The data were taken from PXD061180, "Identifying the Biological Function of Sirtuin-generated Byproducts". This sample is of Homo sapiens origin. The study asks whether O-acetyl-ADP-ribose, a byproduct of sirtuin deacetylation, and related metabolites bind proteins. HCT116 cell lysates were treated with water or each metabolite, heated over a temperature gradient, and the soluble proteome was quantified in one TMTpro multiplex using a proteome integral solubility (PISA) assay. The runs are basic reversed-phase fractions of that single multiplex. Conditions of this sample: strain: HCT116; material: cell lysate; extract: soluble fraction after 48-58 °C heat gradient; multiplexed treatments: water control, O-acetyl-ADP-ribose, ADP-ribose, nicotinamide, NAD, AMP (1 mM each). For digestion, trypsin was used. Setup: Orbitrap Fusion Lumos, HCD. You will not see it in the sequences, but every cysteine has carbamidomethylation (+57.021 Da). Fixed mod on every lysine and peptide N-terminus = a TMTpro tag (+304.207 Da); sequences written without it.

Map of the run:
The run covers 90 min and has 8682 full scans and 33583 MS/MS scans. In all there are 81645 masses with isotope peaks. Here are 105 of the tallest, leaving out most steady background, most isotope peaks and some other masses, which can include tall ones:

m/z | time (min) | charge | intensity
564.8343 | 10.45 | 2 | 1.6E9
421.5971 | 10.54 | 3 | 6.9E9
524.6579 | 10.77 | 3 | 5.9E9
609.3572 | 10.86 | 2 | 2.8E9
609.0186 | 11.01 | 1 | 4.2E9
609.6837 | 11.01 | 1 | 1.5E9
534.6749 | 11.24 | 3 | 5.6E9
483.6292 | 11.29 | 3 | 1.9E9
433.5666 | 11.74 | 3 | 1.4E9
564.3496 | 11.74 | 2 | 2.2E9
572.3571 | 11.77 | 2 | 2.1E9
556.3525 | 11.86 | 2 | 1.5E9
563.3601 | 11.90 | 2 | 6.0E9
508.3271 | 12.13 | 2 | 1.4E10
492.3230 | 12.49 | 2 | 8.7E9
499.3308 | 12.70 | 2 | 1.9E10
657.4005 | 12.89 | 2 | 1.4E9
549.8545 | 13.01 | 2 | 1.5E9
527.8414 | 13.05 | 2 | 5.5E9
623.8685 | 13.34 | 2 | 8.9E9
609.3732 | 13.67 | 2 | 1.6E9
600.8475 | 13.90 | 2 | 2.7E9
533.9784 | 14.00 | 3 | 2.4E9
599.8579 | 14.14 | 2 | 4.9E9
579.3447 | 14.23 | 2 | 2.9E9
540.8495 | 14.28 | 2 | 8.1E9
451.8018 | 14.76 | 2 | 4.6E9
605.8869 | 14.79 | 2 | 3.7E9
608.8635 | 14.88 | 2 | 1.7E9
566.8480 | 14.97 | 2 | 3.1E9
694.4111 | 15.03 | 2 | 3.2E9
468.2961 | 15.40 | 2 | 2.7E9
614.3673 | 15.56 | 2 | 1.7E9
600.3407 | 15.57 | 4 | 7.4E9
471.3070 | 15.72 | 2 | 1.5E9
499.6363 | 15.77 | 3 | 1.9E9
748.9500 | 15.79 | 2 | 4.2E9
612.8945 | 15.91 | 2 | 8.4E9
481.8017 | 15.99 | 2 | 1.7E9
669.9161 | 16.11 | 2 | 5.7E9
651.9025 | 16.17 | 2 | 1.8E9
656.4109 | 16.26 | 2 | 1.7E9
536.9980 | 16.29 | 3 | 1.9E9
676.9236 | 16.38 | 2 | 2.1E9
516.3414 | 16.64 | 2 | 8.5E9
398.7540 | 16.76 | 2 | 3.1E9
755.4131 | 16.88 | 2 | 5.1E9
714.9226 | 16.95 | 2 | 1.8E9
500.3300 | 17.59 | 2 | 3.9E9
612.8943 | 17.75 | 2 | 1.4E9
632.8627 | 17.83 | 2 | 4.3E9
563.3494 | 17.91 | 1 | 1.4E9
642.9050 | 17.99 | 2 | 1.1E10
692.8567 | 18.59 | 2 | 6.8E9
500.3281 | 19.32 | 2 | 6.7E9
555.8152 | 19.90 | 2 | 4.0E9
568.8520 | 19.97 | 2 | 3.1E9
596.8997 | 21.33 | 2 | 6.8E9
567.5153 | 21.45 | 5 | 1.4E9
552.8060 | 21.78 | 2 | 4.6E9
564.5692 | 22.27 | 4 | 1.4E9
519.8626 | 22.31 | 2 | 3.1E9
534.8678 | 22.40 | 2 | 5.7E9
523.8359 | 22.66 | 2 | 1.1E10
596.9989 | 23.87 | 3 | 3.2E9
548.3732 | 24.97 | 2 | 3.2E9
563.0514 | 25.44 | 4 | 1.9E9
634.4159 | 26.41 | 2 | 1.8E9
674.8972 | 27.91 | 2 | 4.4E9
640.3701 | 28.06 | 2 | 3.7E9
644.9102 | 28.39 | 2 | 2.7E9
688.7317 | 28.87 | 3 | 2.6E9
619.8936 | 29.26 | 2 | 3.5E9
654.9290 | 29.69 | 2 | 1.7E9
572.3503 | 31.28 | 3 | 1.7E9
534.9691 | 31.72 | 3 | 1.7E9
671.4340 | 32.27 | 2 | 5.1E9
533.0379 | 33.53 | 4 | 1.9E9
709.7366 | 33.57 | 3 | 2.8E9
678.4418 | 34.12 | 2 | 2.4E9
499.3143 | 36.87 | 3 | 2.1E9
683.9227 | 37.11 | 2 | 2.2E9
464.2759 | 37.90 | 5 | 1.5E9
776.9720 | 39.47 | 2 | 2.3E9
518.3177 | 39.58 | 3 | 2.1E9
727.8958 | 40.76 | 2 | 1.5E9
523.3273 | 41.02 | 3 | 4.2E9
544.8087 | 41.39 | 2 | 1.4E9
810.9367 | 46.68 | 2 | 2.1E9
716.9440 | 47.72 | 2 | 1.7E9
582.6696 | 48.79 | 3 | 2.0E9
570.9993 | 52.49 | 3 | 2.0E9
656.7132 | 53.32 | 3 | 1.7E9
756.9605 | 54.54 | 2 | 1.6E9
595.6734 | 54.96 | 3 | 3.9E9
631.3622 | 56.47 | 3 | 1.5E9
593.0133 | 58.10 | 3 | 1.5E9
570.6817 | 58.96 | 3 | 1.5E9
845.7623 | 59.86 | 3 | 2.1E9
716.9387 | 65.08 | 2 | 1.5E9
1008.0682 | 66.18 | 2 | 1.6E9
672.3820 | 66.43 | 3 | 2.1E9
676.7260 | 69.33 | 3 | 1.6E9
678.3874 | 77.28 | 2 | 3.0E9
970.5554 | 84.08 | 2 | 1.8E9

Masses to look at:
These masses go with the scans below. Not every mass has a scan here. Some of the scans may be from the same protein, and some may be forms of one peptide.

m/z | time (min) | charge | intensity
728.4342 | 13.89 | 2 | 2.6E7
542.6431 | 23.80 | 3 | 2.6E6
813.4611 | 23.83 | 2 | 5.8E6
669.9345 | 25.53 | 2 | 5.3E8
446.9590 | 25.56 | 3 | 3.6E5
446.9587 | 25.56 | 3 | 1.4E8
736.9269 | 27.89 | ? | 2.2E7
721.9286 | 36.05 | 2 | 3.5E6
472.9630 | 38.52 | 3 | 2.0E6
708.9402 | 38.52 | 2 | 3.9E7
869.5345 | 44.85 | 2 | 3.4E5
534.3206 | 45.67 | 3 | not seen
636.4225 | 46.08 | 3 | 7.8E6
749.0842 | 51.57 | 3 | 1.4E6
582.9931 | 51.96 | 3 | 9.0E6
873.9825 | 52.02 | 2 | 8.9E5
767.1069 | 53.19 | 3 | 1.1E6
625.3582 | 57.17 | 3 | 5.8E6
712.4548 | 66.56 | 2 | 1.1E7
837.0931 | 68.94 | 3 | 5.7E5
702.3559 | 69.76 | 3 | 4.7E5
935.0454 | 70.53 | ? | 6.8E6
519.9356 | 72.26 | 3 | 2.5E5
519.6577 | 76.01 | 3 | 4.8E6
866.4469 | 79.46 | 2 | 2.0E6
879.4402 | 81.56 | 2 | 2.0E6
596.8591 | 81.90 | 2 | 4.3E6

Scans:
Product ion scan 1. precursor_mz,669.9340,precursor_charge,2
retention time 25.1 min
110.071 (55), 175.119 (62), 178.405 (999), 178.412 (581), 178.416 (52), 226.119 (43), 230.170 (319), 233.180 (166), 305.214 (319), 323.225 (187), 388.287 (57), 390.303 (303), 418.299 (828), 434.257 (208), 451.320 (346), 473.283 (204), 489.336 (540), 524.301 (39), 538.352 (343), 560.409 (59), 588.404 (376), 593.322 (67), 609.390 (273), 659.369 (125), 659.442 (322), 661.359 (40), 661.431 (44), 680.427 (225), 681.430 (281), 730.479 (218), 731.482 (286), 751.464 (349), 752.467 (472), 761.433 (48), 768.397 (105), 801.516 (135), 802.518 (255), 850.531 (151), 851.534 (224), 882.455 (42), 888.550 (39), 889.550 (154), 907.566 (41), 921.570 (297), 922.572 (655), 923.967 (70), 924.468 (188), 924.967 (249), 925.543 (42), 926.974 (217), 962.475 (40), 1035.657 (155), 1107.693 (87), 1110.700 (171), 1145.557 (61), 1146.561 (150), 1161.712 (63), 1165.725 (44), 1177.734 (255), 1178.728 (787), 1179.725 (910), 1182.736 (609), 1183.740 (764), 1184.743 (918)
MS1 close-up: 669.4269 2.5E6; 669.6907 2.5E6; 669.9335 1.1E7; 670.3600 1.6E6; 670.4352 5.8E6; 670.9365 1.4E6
Assignments:
  451.32 y1 +K
  538.35 y2 +S
  609.39 y3 +A
  680.43 y4 +A
  751.46 y5 +A
  850.53 y6 +V
  921.57 y7 +A
  418.30 b1 +I
  489.34 b2 +A
  588.40 b3 +V
  659.44 b4 +A
  730.48 b5 +A
  801.52 b6 +A
  888.55 b7 +S
  390.30 a1
  560.41 a3
  305.21 whole tag
First choice: IAVAAASK - 0.99
Protein: Cellular retinoic acid-binding protein 2 (CRABP2, P29373)

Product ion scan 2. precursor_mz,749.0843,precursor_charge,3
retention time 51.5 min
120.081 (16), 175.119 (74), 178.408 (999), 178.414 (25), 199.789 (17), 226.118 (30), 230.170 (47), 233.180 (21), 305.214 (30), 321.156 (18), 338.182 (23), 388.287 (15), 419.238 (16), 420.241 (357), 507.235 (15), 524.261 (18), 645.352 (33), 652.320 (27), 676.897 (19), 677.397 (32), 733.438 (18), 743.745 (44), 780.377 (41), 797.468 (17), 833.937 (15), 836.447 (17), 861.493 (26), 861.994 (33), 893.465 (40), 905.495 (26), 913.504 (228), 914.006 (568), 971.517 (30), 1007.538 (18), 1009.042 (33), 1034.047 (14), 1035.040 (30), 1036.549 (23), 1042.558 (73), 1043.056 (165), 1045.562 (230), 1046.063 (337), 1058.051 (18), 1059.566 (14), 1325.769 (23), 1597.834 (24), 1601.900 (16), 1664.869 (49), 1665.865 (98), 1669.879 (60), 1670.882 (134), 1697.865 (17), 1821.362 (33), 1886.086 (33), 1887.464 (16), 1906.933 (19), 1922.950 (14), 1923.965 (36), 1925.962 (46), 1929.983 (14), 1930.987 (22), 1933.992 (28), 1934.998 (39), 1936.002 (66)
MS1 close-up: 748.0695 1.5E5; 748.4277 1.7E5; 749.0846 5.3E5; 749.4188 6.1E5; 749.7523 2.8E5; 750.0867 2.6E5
Assignments:
  175.12 y1 +R
  338.18 y2 +Y
  524.26 y3 +W
  652.32 y4 +Q
  780.38 y5 +Q
  893.47 y6 +L
  1325.77 y7 +K
  913.50 y11²⁺
  420.24 b1 +D
  645.35 b3 +PQ
  676.90 b6²⁺ +FQK
  733.44 b7²⁺ +L
  797.47 b8²⁺ +Q
  861.49 b9²⁺ +Q
  321.16 y2-NH3
  507.24 y3-NH3
  120.08 immonium F
  305.21 whole tag
  861.99 b9²⁺+i
First choice: DPQFQKLQQWYR - 0.99
Protein: Glucose-6-phosphate isomerase (GPI, P06744)

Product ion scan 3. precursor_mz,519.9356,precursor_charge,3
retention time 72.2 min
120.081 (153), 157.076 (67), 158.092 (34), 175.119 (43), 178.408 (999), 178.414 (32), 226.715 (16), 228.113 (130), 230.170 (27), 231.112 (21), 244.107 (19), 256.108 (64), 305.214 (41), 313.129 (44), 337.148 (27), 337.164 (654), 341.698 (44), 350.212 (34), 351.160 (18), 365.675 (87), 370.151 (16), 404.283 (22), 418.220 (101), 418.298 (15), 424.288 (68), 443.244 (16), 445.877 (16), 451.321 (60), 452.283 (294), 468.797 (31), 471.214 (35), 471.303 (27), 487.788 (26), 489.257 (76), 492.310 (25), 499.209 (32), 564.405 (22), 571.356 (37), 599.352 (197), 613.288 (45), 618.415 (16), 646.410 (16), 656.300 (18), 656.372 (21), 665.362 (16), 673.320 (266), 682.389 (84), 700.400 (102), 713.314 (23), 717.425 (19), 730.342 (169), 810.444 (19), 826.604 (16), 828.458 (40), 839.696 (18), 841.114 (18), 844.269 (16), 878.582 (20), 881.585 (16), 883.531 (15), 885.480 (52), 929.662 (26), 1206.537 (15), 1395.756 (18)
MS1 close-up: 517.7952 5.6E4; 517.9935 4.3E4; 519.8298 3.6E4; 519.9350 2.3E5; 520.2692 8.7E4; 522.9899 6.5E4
Assignments: no ion series assigned
First choice: unidentified

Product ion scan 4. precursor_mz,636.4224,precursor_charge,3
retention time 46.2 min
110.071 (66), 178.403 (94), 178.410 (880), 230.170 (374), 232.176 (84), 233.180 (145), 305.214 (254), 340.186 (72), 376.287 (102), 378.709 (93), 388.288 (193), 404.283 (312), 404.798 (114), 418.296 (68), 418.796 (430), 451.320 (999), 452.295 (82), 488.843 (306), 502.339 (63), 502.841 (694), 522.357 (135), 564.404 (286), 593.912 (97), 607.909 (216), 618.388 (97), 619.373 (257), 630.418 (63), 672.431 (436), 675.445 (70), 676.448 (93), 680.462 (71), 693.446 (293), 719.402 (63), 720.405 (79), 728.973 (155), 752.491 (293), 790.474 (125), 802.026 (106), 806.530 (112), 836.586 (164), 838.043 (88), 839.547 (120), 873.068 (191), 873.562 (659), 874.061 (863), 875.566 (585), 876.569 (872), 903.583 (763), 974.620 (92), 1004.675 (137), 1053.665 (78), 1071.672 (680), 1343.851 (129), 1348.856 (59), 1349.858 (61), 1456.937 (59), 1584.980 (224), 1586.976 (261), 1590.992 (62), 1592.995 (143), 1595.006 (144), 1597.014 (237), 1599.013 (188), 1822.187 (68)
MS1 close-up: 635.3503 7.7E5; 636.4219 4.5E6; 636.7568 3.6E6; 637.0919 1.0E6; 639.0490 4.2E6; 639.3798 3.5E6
Assignments:
  451.32 y1 +K
  564.40 y2 +I
  693.45 y3 +E
  806.53 y4 +L
  903.58 y5 +P
  452.30 y5²⁺
  974.62 y6 +A
  1071.67 y7 +P
  752.49 y8²⁺ +K
  404.28 b1 +V
  836.59 b2 +K
  418.80 b2²⁺
  1004.68 b4 +PA
  502.84 b4²⁺
  607.91 b6²⁺ +PL
  1343.85 b7 +E
  672.43 b7²⁺
  1456.94 b8 +I
  728.97 b8²⁺
  1053.67 y7-H2O
  376.29 a1
  630.42 precursor-H2O³⁺
  340.19 internal PLE
  305.21 whole tag
First choice: VKPAPLEIK - 0.99
Protein: GRB2-associated-binding protein 1 (GAB1, Q13480)

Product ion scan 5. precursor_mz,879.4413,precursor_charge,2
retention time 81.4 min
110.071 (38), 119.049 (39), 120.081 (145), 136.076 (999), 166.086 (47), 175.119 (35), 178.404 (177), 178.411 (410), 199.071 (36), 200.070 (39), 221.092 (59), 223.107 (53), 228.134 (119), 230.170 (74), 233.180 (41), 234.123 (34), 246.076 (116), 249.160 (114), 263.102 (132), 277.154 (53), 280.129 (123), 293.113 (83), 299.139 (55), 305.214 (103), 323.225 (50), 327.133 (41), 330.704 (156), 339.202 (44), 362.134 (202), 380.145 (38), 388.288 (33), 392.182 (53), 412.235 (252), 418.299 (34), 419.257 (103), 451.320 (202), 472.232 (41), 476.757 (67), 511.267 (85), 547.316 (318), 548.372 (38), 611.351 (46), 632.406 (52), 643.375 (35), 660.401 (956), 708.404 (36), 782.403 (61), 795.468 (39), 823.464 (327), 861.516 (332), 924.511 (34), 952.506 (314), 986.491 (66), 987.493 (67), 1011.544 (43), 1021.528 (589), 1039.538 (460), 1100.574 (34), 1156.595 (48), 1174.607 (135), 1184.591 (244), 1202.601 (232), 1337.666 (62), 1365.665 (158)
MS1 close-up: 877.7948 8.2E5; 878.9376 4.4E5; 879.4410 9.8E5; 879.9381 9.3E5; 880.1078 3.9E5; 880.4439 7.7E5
Assignments:
  166.09 y1 +F
  280.13 y2 +N
  419.26 b1 +N
  547.32 b2 +Q
  660.40 b3 +L
  823.46 b4 +Y
  952.51 b5 +E
  1039.54 b6 +S
  1202.60 b7 +Y
  1365.67 b8 +Y
  263.10 y2-NH3
  643.38 b3-NH3
  1021.53 b6-H2O
  1184.59 b7-H2O
  632.41 a3
  795.47 a4
  924.51 a5
  1011.54 a6
  1174.61 a7
  1337.67 a8
  228.13 internal LN
  249.16 internal LY-CO
  277.15 internal LY
  293.11 internal YE
  299.14 internal YY-CO
  327.13 internal YY
  362.13 internal YES-H2O
  380.15 internal YES
  120.08 immonium F
  136.08 immonium Y
  305.21 whole tag
First choice: NQLYESYYLNF - 0.99
Protein: Sec1 family domain-containing protein 1 (SCFD1, Q8WVM8)

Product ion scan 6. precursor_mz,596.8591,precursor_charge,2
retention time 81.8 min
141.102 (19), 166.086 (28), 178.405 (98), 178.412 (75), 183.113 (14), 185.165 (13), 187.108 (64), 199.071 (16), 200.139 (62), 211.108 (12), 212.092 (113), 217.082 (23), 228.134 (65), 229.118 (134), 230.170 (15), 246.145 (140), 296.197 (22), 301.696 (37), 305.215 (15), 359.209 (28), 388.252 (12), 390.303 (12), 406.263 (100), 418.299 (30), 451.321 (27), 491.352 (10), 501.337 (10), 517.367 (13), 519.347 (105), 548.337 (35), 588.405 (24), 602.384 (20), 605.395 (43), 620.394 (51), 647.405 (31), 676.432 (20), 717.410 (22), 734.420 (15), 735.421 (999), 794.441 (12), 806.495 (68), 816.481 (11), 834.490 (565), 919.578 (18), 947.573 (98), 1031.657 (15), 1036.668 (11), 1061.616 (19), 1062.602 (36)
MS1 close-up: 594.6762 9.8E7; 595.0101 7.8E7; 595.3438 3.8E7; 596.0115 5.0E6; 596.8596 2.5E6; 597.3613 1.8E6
Assignments:
  246.15 y2 +NI
  406.26 b1 +T
  519.35 b2 +I
  620.39 b3 +T
  735.42 b4 +D
  834.49 b5 +V
  947.57 b6 +I
  1061.62 b7 +N
  228.13 y2-H2O
  229.12 y2-NH3
  501.34 b2-H2O
  602.38 b3-H2O
  717.41 b4-H2O
  816.48 b5-H2O
  491.35 a2
  806.50 a5
  919.58 a6
  199.07 internal TD-H2O
  217.08 internal TD
  305.22 whole tag
First choice: TITDVINI - 0.99
Protein: Glucose-6-phosphate isomerase (GPI, P06744)

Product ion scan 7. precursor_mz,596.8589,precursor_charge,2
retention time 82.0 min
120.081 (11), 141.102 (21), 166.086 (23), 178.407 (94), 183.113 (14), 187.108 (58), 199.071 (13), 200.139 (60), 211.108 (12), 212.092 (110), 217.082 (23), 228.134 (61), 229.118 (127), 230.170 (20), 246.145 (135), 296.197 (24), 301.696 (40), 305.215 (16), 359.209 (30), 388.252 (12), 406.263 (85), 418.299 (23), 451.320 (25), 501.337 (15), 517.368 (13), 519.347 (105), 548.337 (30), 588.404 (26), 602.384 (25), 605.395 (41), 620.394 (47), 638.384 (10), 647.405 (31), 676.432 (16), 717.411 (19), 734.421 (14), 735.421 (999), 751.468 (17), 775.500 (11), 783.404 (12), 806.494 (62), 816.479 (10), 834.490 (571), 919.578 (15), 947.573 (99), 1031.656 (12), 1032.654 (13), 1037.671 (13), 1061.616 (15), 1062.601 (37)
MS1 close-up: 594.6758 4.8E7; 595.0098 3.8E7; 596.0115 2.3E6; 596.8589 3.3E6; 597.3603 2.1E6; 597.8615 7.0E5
Same precursor as scan 6 and at about the same time. Shared peaks include that scan's b1, b2, b3, b4, b5, b6, b7 and y2.
Assignments:
  246.15 y2 +NI
  406.26 b1 +T
  519.35 b2 +I
  620.39 b3 +T
  735.42 b4 +D
  834.49 b5 +V
  947.57 b6 +I
  1061.62 b7 +N
  228.13 y2-H2O
  229.12 y2-NH3
  501.34 b2-H2O
  602.38 b3-H2O
  717.41 b4-H2O
  816.48 b5-H2O
  806.49 a5
  919.58 a6
  199.07 internal TD-H2O
  217.08 internal TD
  305.22 whole tag
First choice: TITDVINI - 0.99
Protein: Glucose-6-phosphate isomerase (GPI, P06744)

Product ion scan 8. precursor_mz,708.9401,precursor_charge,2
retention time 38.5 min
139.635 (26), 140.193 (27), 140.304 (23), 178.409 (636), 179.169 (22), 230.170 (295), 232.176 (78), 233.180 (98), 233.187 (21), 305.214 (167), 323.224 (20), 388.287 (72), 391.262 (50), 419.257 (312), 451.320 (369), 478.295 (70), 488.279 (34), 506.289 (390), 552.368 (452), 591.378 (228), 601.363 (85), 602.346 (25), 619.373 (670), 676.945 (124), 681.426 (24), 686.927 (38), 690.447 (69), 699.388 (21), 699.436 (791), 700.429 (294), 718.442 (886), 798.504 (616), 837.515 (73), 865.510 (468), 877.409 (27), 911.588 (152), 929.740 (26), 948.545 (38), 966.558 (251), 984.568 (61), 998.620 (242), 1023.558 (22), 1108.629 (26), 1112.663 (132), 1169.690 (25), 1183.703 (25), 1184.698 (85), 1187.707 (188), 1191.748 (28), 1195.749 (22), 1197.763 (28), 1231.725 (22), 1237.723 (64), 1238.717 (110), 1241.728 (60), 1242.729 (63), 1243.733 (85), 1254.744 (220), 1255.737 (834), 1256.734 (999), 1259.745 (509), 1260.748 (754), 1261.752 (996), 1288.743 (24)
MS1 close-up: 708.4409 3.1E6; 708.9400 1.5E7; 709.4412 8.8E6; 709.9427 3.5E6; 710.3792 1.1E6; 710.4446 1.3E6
Assignments:
  451.32 y1 +K
  552.37 y2 +T
  699.44 y3 +F
  798.50 y4 +V
  911.59 y5 +I
  998.62 y6 +S
  419.26 b1 +N
  506.29 b2 +S
  619.37 b3 +I
  718.44 b4 +V
  865.51 b5 +F
  966.56 b6 +T
  681.43 y3-H2O
  488.28 b2-H2O
  601.36 b3-H2O
  602.35 b3-NH3
  948.55 b6-H2O
  391.26 a1
  478.30 a2
  591.38 a3
  690.45 a4
  837.52 a5
  700.43 precursor-NH3²⁺
  305.21 whole tag
First choice: NSIVFTK - 0.99
Protein: Glucose-6-phosphate isomerase (GPI, P06744)

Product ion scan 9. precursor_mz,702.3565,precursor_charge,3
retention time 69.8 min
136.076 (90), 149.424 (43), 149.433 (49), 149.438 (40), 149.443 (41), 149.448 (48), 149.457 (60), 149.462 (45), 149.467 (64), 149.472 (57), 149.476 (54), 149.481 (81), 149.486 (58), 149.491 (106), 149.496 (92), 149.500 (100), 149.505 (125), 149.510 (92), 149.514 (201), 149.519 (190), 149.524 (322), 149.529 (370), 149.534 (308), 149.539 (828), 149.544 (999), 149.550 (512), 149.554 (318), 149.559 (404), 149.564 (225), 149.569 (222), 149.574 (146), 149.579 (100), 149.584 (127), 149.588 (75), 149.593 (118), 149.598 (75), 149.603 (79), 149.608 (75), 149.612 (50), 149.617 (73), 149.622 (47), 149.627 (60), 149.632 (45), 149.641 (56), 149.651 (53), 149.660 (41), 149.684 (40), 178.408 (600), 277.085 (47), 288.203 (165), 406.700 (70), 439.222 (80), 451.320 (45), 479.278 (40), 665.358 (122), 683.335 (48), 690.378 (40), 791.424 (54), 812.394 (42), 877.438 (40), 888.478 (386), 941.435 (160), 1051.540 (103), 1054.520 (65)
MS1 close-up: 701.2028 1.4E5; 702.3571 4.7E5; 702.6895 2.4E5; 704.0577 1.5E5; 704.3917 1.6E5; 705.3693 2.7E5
Assignments:
  288.20 y2 +IR
  690.38 y6
  791.42 y7 +T
  888.48 y8 +P
  1051.54 y9 +Y
  479.28 b2 +SS
  665.36 b3 +W
  812.39 b4 +M(ox)
  941.44 b5 +E
  1054.52 b6 +L
  877.44 b5-CH4SO
  136.08 immonium Y
First choice: SSWM(ox)ELYPTISSDIR - 0.90
Protein: Pre-mRNA-processing factor 40 homolog A (PRPF40A, O75400)

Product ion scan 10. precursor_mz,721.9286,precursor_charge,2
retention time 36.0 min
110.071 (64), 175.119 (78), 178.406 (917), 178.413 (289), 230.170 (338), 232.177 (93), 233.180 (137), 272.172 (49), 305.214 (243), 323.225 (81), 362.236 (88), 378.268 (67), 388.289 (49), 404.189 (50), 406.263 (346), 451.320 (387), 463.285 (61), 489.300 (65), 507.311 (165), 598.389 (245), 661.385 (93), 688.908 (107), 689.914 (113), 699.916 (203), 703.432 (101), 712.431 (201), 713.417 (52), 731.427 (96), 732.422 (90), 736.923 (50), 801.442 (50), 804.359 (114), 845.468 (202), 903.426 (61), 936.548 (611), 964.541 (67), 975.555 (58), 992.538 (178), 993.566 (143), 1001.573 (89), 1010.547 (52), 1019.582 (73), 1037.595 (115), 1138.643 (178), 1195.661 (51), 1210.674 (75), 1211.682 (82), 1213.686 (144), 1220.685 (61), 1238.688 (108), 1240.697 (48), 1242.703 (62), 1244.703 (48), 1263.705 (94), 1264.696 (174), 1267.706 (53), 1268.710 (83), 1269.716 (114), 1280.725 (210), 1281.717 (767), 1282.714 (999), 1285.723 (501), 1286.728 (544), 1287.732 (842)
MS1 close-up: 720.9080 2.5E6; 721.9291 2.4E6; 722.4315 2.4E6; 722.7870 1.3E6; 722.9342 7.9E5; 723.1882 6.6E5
Assignments:
  451.32 y1 +K
  598.39 y2 +F
  712.43 y3 +N
  936.55 y5 +E(-h2o)I
  1037.60 y6 +T
  406.26 b1 +T
  507.31 b2 +T
  731.43 b4 +E(-h2o)I
  845.47 b5 +N
  992.54 b6 +F
  1019.58 y6-H2O
  489.30 b2-H2O
  378.27 a1
  703.43 a4
  964.54 a6
  713.42 precursor-NH3²⁺
  305.21 whole tag
First choice: TTE(-h2o)INFK - 0.85
Protein: Cellular retinoic acid-binding protein 2 (CRABP2, P29373) (or a close relative)

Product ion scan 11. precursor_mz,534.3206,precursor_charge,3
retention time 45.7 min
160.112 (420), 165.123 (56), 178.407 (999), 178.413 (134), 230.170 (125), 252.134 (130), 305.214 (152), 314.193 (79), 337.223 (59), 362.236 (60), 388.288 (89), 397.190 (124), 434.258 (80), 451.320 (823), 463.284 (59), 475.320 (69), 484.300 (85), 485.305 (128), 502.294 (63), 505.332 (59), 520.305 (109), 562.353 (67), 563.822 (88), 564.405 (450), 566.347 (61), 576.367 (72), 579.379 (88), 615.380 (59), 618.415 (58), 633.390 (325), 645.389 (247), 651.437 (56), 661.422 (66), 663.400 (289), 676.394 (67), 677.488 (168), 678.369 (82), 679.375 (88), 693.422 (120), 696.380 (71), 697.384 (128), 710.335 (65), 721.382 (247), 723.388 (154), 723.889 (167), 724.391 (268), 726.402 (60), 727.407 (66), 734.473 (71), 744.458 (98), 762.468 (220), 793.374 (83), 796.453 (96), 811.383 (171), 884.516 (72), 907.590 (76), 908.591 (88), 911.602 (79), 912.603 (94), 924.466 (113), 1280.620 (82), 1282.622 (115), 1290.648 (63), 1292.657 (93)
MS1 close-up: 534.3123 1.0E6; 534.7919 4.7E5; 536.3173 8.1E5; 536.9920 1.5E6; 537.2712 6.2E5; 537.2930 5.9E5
Assignments:
  451.32 y1 +K
  564.41 y2 +L
  677.49 y3 +I
  434.26 b1 +E
  710.34 b3 +M(ox)E
  811.38 b4 +T
  924.47 b5 +L
  793.37 b4-H2O
  305.21 whole tag
First choice: EM(ox)ETLILK - 0.99
Protein: G2/mitotic-specific cyclin-B2 (CCNB2, O95067)

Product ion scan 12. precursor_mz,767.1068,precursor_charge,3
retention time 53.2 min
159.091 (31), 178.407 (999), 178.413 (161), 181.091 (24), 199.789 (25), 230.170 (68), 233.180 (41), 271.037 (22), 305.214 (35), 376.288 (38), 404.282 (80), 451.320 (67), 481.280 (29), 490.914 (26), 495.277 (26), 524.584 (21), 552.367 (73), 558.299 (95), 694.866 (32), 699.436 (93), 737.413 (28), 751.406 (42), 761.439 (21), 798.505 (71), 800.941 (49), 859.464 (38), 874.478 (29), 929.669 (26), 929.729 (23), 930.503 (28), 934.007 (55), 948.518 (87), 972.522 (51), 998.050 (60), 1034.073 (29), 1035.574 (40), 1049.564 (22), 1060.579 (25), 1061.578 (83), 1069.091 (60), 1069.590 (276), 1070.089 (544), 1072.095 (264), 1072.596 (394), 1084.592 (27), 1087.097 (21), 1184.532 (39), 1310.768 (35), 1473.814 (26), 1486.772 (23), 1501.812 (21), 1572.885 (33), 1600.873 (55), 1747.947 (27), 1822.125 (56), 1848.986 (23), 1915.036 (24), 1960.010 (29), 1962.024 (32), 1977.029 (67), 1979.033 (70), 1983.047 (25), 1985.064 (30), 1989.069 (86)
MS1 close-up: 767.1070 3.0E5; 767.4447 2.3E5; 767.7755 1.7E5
Compared with scan 8, this peptide measures about 882.43 Da heavier. The peaks in common include scan 8's y1, y2, y3 and y4. Moved by the same mass: scan 8's b3 to 1501.81 (b11 here), b4 to 1600.87 (b12 here), b5 to 1747.95 (b13 here), b6 to 1848.99 (b14 here).
Assignments:
  451.32 y1 +K
  552.37 y2 +T
  699.44 y3 +F
  798.51 y4 +V
  1310.77 y9
  948.52 y14²⁺
  404.28 b1 +V
  495.28 b6²⁺
  694.87 b10²⁺
  1501.81 b11 +I
  751.41 b11²⁺
  1600.87 b12 +V
  800.94 b12²⁺
  1747.95 b13 +F
  874.48 b13²⁺
  1848.99 b14 +T
  972.52 b6-NH3
  376.29 a1
  1473.81 a11
  1572.89 a12
  305.21 whole tag
First choice: VFE(-h2o)GNRPTNSIVFTK - 0.55
Protein: Glucose-6-phosphate isomerase (GPI, P06744), if the peptide is right

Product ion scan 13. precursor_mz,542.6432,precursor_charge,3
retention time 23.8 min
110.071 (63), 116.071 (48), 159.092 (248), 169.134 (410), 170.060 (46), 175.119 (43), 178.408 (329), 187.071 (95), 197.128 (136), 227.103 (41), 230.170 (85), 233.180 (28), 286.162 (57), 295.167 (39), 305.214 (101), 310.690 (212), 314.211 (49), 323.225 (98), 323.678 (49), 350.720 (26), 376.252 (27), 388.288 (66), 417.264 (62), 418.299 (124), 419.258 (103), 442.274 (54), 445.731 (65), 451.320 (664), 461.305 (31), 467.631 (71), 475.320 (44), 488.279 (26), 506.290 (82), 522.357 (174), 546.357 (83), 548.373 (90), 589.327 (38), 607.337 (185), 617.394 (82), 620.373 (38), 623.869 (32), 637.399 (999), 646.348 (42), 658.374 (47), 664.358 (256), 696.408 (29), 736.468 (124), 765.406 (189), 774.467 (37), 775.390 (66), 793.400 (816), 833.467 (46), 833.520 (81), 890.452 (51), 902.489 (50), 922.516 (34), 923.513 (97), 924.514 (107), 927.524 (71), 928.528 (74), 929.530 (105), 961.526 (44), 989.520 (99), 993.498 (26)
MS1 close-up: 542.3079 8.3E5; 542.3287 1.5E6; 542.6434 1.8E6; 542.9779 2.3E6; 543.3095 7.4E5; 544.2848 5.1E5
Assignments:
  451.32 y1 +K
  637.40 y2 +W
  736.47 y3 +V
  833.52 y4 +P
  417.26 y4²⁺
  419.26 b1 +N
  506.29 b2 +S
  607.34 b3 +T
  664.36 b4 +G
  793.40 b5 +E
  890.45 b6 +P
  989.52 b7 +V
  620.37 y2-NH3
  310.69 y2-NH3²⁺
  488.28 b2-H2O
  589.33 b3-H2O
  646.35 b4-H2O
  775.39 b5-H2O
  765.41 a5
  961.53 a7
  169.13 internal PV-CO
  187.07 internal GE
  197.13 internal PV
  227.10 internal EP
  159.09 immonium W
  305.21 whole tag
First choice: NSTGEPVWK - 0.99
Protein: Sec1 family domain-containing protein 1 (SCFD1, Q8WVM8)

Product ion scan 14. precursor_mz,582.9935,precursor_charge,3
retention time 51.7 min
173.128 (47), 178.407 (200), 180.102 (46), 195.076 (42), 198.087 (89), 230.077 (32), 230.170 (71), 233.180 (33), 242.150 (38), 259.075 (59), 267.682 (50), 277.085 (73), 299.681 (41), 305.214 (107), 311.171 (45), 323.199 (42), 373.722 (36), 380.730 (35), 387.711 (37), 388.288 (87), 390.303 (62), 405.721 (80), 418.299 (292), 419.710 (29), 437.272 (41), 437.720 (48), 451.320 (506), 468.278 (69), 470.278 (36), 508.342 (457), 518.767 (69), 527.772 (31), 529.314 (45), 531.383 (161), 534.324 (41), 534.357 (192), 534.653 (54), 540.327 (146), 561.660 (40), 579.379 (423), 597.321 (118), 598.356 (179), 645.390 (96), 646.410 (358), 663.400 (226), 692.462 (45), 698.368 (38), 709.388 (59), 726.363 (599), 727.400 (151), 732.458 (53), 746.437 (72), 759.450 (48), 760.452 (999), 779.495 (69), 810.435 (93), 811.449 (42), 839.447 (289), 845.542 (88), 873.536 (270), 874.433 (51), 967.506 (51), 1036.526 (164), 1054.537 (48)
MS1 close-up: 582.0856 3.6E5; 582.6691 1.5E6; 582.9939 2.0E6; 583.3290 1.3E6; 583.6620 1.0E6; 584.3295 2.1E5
Assignments:
  451.32 y1 +K
  598.36 y2 +M(ox)
  299.68 y2²⁺
  727.40 y3 +E
  874.43 y4 +M(ox)
  437.72 y4²⁺
  418.30 b1 +I
  531.38 b2 +L
  646.41 b3 +D
  760.45 b4 +N
  873.54 b5 +L
  534.36 y2-CH4SO
  267.68 y2-CH4SO²⁺
  663.40 y3-CH4SO
  709.39 y3-H2O
  810.44 y4-CH4SO
  405.72 y4-CH4SO²⁺
  390.30 a1
  732.46 a4
  845.54 a5
  561.66 precursor-CH4SO³⁺
  305.21 whole tag
First choice: ILDNLM(ox)EM(ox)K - 0.99
Protein: Sec1 family domain-containing protein 1 (SCFD1, Q8WVM8)

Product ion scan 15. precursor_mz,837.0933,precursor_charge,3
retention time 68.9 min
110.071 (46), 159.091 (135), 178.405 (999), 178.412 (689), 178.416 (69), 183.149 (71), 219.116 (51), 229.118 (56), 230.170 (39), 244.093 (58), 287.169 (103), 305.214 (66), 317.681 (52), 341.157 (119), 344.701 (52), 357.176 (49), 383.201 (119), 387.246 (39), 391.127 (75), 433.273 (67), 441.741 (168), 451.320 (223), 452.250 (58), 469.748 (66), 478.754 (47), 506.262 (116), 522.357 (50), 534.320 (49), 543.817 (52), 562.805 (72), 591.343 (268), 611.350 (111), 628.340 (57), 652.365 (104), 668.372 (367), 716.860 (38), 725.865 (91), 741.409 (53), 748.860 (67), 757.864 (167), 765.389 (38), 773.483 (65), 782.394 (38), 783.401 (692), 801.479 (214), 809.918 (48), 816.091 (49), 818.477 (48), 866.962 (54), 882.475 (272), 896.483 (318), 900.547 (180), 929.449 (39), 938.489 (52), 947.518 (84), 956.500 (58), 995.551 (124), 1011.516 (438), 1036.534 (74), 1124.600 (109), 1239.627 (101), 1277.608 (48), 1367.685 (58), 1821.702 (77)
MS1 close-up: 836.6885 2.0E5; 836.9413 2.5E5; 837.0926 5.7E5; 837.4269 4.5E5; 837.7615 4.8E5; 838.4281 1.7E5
Assignments:
  451.32 y1 +K
  611.35 y2 +C
  668.37 y3 +G
  896.48 y5 +ID
  995.55 y6 +V
  929.45 y13²⁺
  452.25 b1 +M(ox)
  652.37 b3 +VT
  783.40 b4 +M
  882.48 b5 +V
  1011.52 b6 +E
  1124.60 b7 +I
  1239.63 b8 +D
  1367.69 b9 +Q
  383.20 y4-H2O²⁺
  765.39 b4-H2O
  818.48 b5-CH4SO
  947.52 b6-CH4SO
  357.18 internal IDQ
  391.13 internal DQM(ox)
  305.21 whole tag
First choice: M(ox)VTMVEIDQM(ox)VIDGCK - 0.99
Protein: Spermine synthase (SMS, P52788)

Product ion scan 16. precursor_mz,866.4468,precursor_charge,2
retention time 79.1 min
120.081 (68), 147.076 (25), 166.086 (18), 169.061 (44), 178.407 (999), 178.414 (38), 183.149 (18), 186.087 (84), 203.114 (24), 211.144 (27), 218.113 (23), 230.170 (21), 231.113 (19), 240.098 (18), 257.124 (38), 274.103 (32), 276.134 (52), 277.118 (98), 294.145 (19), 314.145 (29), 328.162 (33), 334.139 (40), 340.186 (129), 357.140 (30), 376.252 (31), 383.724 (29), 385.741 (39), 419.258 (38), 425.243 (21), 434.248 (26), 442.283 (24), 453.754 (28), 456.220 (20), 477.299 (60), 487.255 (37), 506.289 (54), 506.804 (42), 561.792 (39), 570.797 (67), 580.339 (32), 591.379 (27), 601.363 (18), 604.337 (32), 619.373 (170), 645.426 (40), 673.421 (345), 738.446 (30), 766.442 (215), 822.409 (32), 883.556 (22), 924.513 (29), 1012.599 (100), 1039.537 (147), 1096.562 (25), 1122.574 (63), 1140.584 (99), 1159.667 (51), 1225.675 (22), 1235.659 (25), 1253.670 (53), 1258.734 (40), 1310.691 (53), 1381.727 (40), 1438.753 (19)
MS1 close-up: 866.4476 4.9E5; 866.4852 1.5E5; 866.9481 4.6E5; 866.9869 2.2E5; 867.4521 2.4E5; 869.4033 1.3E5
Assignments:
  166.09 y1 +F
  294.15 y2 +Q
  419.26 b1 +N
  506.29 b2 +S
  619.37 b3 +L
  766.44 b4 +F
  924.51 b6 +TG
  1039.54 b7 +D
  1140.58 b8 +T
  1253.67 b9 +L
  1310.69 b10 +G
  1381.73 b11 +A
  1438.75 b12 +G
  276.13 y2-H2O
  277.12 y2-NH3
  334.14 y3-NH3
  601.36 b3-H2O
  1122.57 b8-H2O
  1235.66 b9-H2O
  591.38 a3
  738.45 a4
  1225.68 a9
  186.09 internal GAG
  257.12 internal AGQ
  274.10 internal TGD
  314.15 internal GAGQ
  120.08 immonium F
First choice: NSLFTGDTLGAGQF - 0.99
Protein: Sec1 family domain-containing protein 1 (SCFD1, Q8WVM8)

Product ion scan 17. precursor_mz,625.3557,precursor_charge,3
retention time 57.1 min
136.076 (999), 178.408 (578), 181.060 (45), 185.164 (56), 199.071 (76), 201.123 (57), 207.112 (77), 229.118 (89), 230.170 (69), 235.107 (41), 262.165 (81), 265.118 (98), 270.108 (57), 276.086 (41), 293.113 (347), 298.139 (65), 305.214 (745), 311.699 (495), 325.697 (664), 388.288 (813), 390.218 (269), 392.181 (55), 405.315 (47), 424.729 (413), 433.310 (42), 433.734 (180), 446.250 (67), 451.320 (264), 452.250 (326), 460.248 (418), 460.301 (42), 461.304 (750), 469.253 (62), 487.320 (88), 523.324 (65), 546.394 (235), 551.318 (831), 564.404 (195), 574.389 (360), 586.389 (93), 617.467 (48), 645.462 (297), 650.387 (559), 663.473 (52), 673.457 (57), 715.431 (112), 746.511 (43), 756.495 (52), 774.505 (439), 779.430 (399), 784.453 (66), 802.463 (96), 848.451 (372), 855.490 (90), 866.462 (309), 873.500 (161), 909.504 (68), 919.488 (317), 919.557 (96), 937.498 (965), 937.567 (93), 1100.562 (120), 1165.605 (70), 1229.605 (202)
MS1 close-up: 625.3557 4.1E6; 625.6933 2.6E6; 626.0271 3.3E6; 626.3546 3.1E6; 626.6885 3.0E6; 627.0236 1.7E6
Assignments:
  451.32 y1 +K
  937.57 y6
  650.39 b3 +TFP
  779.43 b4 +E
  937.50 b6 +GT
  433.31 y1-H2O
  919.56 y6-H2O
  919.49 b6-H2O
  909.50 a6
  305.21 whole tag
First choice: TFPEGTLGQTSK - 0.90
Protein: GRB2-associated-binding protein 1 (GAB1, Q13480)

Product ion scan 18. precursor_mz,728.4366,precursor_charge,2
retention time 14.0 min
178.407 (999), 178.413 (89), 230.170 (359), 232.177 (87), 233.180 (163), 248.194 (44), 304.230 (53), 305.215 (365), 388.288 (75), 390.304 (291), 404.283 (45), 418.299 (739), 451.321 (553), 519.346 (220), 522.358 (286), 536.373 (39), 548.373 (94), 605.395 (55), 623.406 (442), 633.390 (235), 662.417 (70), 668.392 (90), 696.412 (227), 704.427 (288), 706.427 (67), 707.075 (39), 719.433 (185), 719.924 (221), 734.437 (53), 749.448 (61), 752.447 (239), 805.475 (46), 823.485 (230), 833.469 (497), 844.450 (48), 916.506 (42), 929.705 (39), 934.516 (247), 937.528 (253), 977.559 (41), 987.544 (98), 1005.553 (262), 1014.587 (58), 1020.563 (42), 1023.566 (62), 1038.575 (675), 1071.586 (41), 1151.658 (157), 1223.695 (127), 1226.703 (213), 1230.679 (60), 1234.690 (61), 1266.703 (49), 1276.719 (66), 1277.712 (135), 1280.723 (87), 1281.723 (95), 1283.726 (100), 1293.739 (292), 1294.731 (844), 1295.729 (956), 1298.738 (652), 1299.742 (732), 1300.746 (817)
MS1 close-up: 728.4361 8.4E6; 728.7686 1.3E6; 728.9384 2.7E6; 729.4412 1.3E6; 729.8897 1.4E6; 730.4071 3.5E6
Assignments:
  451.32 y1 +K
  522.36 y2 +A
  623.41 y3 +T
  752.45 y4 +E
  823.49 y5 +A
  937.53 y6 +N
  1038.58 y7 +T
  418.30 b1 +I
  519.35 b2 +T
  633.39 b3 +N
  704.43 b4 +A
  833.47 b5 +E
  934.52 b6 +T
  1005.55 b7 +A
  734.44 y4-H2O
  805.48 y5-H2O
  1020.56 y7-H2O
  916.51 b6-H2O
  987.54 b7-H2O
  390.30 a1
  605.40 a3
  977.56 a7
  719.43 precursor-H2O²⁺
  719.92 precursor-NH3²⁺
  305.22 whole tag
First choice: ITNAETAK - 0.99
Protein: Glucose-6-phosphate isomerase (GPI, P06744)

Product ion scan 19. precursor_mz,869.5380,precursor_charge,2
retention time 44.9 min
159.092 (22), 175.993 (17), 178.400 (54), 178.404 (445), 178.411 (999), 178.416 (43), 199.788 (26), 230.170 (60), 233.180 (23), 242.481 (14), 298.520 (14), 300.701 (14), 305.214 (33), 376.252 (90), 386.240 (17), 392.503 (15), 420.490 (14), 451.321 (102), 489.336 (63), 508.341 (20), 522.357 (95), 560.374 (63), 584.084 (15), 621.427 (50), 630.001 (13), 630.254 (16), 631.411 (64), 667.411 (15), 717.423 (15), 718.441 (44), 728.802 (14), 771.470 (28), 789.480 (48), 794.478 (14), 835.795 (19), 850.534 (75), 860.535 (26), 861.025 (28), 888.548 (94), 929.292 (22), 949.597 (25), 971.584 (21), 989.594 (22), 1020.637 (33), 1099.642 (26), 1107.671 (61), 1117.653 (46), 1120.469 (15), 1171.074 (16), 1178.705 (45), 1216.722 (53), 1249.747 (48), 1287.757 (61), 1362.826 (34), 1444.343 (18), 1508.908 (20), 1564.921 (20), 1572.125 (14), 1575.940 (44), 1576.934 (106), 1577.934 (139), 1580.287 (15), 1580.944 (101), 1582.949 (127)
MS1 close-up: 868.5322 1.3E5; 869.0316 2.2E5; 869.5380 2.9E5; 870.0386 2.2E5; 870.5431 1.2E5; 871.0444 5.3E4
Assignments:
  451.32 y1 +K
  522.36 y2 +A
  621.43 y3 +V
  850.53 y5 +TQ
  949.60 y6 +V
  1020.64 y7 +A
  1107.67 y8 +S
  1178.71 y9 +A
  1249.75 y10 +A
  1362.83 y11 +L
  376.25 b1 +A
  489.34 b2 +L
  560.37 b3 +A
  631.41 b4 +A
  718.44 b5 +S
  789.48 b6 +A
  888.55 b7 +V
  989.59 b8 +T
  1117.65 b9 +Q
  1216.72 b10 +V
  1287.76 b11 +A
  771.47 b6-H2O
  971.58 b8-H2O
  1099.64 b9-H2O
  860.54 precursor-H2O²⁺
  861.03 precursor-NH3²⁺
  305.21 whole tag
First choice: ALAASAVTQVAK - 0.99
Protein: Sec1 family domain-containing protein 1 (SCFD1, Q8WVM8)

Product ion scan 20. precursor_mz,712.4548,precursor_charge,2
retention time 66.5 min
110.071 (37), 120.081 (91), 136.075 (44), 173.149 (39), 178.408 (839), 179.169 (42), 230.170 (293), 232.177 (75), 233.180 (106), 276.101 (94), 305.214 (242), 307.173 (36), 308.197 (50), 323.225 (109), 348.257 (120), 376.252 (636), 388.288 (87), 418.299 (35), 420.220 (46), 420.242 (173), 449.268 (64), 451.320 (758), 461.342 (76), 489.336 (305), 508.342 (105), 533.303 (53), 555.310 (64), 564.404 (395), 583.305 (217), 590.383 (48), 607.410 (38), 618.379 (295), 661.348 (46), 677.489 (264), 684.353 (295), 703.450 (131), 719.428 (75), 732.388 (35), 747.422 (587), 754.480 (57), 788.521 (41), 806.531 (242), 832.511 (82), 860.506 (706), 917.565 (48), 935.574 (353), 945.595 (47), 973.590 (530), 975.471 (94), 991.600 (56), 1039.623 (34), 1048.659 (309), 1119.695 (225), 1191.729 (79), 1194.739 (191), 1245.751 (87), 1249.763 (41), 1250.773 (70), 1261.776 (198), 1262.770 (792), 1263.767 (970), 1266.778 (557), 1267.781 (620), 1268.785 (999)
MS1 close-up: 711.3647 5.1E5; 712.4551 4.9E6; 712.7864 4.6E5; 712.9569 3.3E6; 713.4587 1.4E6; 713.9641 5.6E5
Assignments:
  451.32 y1 +K
  564.40 y2 +L
  677.49 y3 +L
  806.53 y4 +E
  935.57 y5 +E
  1048.66 y6 +I
  376.25 b1 +A
  489.34 b2 +I
  618.38 b3 +E
  747.42 b4 +E
  860.51 b5 +L
  973.59 b6 +L
  788.52 y4-H2O
  917.57 y5-H2O
  348.26 a1
  461.34 a2
  590.38 a3
  719.43 a4
  832.51 a5
  945.60 a6
  703.45 precursor-H2O²⁺
  305.21 whole tag
First choice: AIEELLK - 0.50 or ALEELLK - 0.50
Protein: Tumor necrosis factor receptor superfamily member 19L (RELT, Q969Z4) (or a close relative)

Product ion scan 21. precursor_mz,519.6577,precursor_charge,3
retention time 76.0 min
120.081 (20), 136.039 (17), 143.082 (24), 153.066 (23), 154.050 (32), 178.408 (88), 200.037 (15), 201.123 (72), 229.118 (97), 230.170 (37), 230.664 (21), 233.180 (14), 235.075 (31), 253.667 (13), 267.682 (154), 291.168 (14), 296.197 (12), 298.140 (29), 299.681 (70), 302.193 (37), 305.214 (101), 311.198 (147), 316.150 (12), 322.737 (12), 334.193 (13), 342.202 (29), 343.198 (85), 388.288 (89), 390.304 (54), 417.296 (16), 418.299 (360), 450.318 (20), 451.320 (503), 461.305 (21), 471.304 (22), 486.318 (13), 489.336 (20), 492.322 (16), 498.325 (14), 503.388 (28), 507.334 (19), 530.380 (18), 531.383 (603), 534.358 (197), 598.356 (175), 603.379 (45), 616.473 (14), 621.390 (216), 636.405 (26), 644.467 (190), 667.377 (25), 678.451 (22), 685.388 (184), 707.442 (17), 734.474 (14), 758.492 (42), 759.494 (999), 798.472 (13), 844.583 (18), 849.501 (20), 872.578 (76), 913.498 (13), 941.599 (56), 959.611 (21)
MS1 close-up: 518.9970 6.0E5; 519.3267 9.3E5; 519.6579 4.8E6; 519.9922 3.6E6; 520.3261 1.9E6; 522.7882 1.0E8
Assignments:
  451.32 y1 +K
  598.36 y2 +M(ox)
  299.68 y2²⁺
  685.39 y3 +S
  343.20 y3²⁺
  798.47 y4 +L
  913.50 y5 +D
  418.30 b1 +L
  531.38 b2 +I
  644.47 b3 +L
  759.49 b4 +D
  872.58 b5 +L
  959.61 b6 +S
  534.36 y2-CH4SO
  267.68 y2-CH4SO²⁺
  291.17 y2-NH3²⁺
  621.39 y3-CH4SO
  667.38 y3-H2O
  311.20 y3-CH4SO²⁺
  334.19 y3-H2O²⁺
  734.47 y4-CH4SO
  849.50 y5-CH4SO
  941.60 b6-H2O
  390.30 a1
  503.39 a2
  616.47 a3
  844.58 a5
  498.33 precursor-CH4SO³⁺
  201.12 internal LS
  229.12 internal LD
  235.08 internal SM(ox)
  298.14 internal DLS-H2O
  316.15 internal DLS
  342.20 internal ILD
  305.21 whole tag
First choice: LILDLSM(ox)K - 0.99
Protein: Spermine synthase (SMS, P52788)

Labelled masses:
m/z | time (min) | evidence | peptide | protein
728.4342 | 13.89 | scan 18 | ITNAETAK | GPI
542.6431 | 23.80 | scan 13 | NSTGEPVWK | SCFD1
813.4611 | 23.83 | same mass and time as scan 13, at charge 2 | NSTGEPVWK | SCFD1
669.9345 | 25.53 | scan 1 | IAVAAASK | CRABP2
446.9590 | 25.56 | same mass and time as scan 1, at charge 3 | IAVAAASK | CRABP2
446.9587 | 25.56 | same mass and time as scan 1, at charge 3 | IAVAAASK | CRABP2
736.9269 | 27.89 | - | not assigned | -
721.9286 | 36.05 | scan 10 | TTE(-h2o)INFK | CRABP2 (or a close relative)
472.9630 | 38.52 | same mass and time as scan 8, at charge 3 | NSIVFTK | GPI
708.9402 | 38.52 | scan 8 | NSIVFTK | GPI
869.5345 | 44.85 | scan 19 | ALAASAVTQVAK | SCFD1
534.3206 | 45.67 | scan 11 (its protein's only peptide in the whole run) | EM(ox)ETLILK | CCNB2 (rests on one peptide)
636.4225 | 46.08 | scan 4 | VKPAPLEIK | GAB1
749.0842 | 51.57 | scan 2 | DPQFQKLQQWYR | GPI
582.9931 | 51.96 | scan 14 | ILDNLM(ox)EM(ox)K | SCFD1
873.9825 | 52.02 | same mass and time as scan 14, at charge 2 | ILDNLM(ox)EM(ox)K | SCFD1
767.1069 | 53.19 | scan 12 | VFE(-h2o)GNRPTNSIVFTK (uncertain) | GPI, if the peptide is right
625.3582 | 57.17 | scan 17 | TFPEGTLGQTSK | GAB1
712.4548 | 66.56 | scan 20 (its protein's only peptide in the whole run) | AIEELLK (I or L uncertain) | RELT (or a close relative) (rests on one peptide)
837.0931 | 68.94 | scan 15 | M(ox)VTMVEIDQM(ox)VIDGCK | SMS
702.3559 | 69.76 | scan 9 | SSWM(ox)ELYPTISSDIR | PRPF40A
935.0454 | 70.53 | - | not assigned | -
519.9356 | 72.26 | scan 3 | not assigned | -
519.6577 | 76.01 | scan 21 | LILDLSM(ox)K | SMS
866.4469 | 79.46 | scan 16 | NSLFTGDTLGAGQF | SCFD1
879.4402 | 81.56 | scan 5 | NQLYESYYLNF | SCFD1
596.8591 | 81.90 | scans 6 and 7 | TITDVINI | GPI

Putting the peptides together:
- Scans 1 and 10: 2 peptides of Cellular retinoic acid-binding protein 2 (CRABP2, P29373). These scans cover residues 32-39 and 61-67 of its 138 residues. 1 of the peptides could also come from a close relative.
- Scans 2, 6, 7, 8 and 18: 4 peptides of Glucose-6-phosphate isomerase (GPI, P06744). These scans cover residues 7-18, 148-155, 219-226 and 475-481 of its 558 residues. Scan 12 may belong here too.
- Scans 4 and 17: 2 peptides of GRB2-associated-binding protein 1 (GAB1, Q13480). These scans cover residues 322-333 and 529-537 of its 694 residues.
- Scans 5, 13, 14, 16 and 19: 5 peptides of Sec1 family domain-containing protein 1 (SCFD1, Q8WVM8). These scans cover residues 36-44, 108-118, 134-145, 238-251 and 550-558 of its 642 residues.
- Scans 15 and 21: 2 peptides of Spermine synthase (SMS, P52788). These scans cover residues 215-230 and 297-304 of its 366 residues.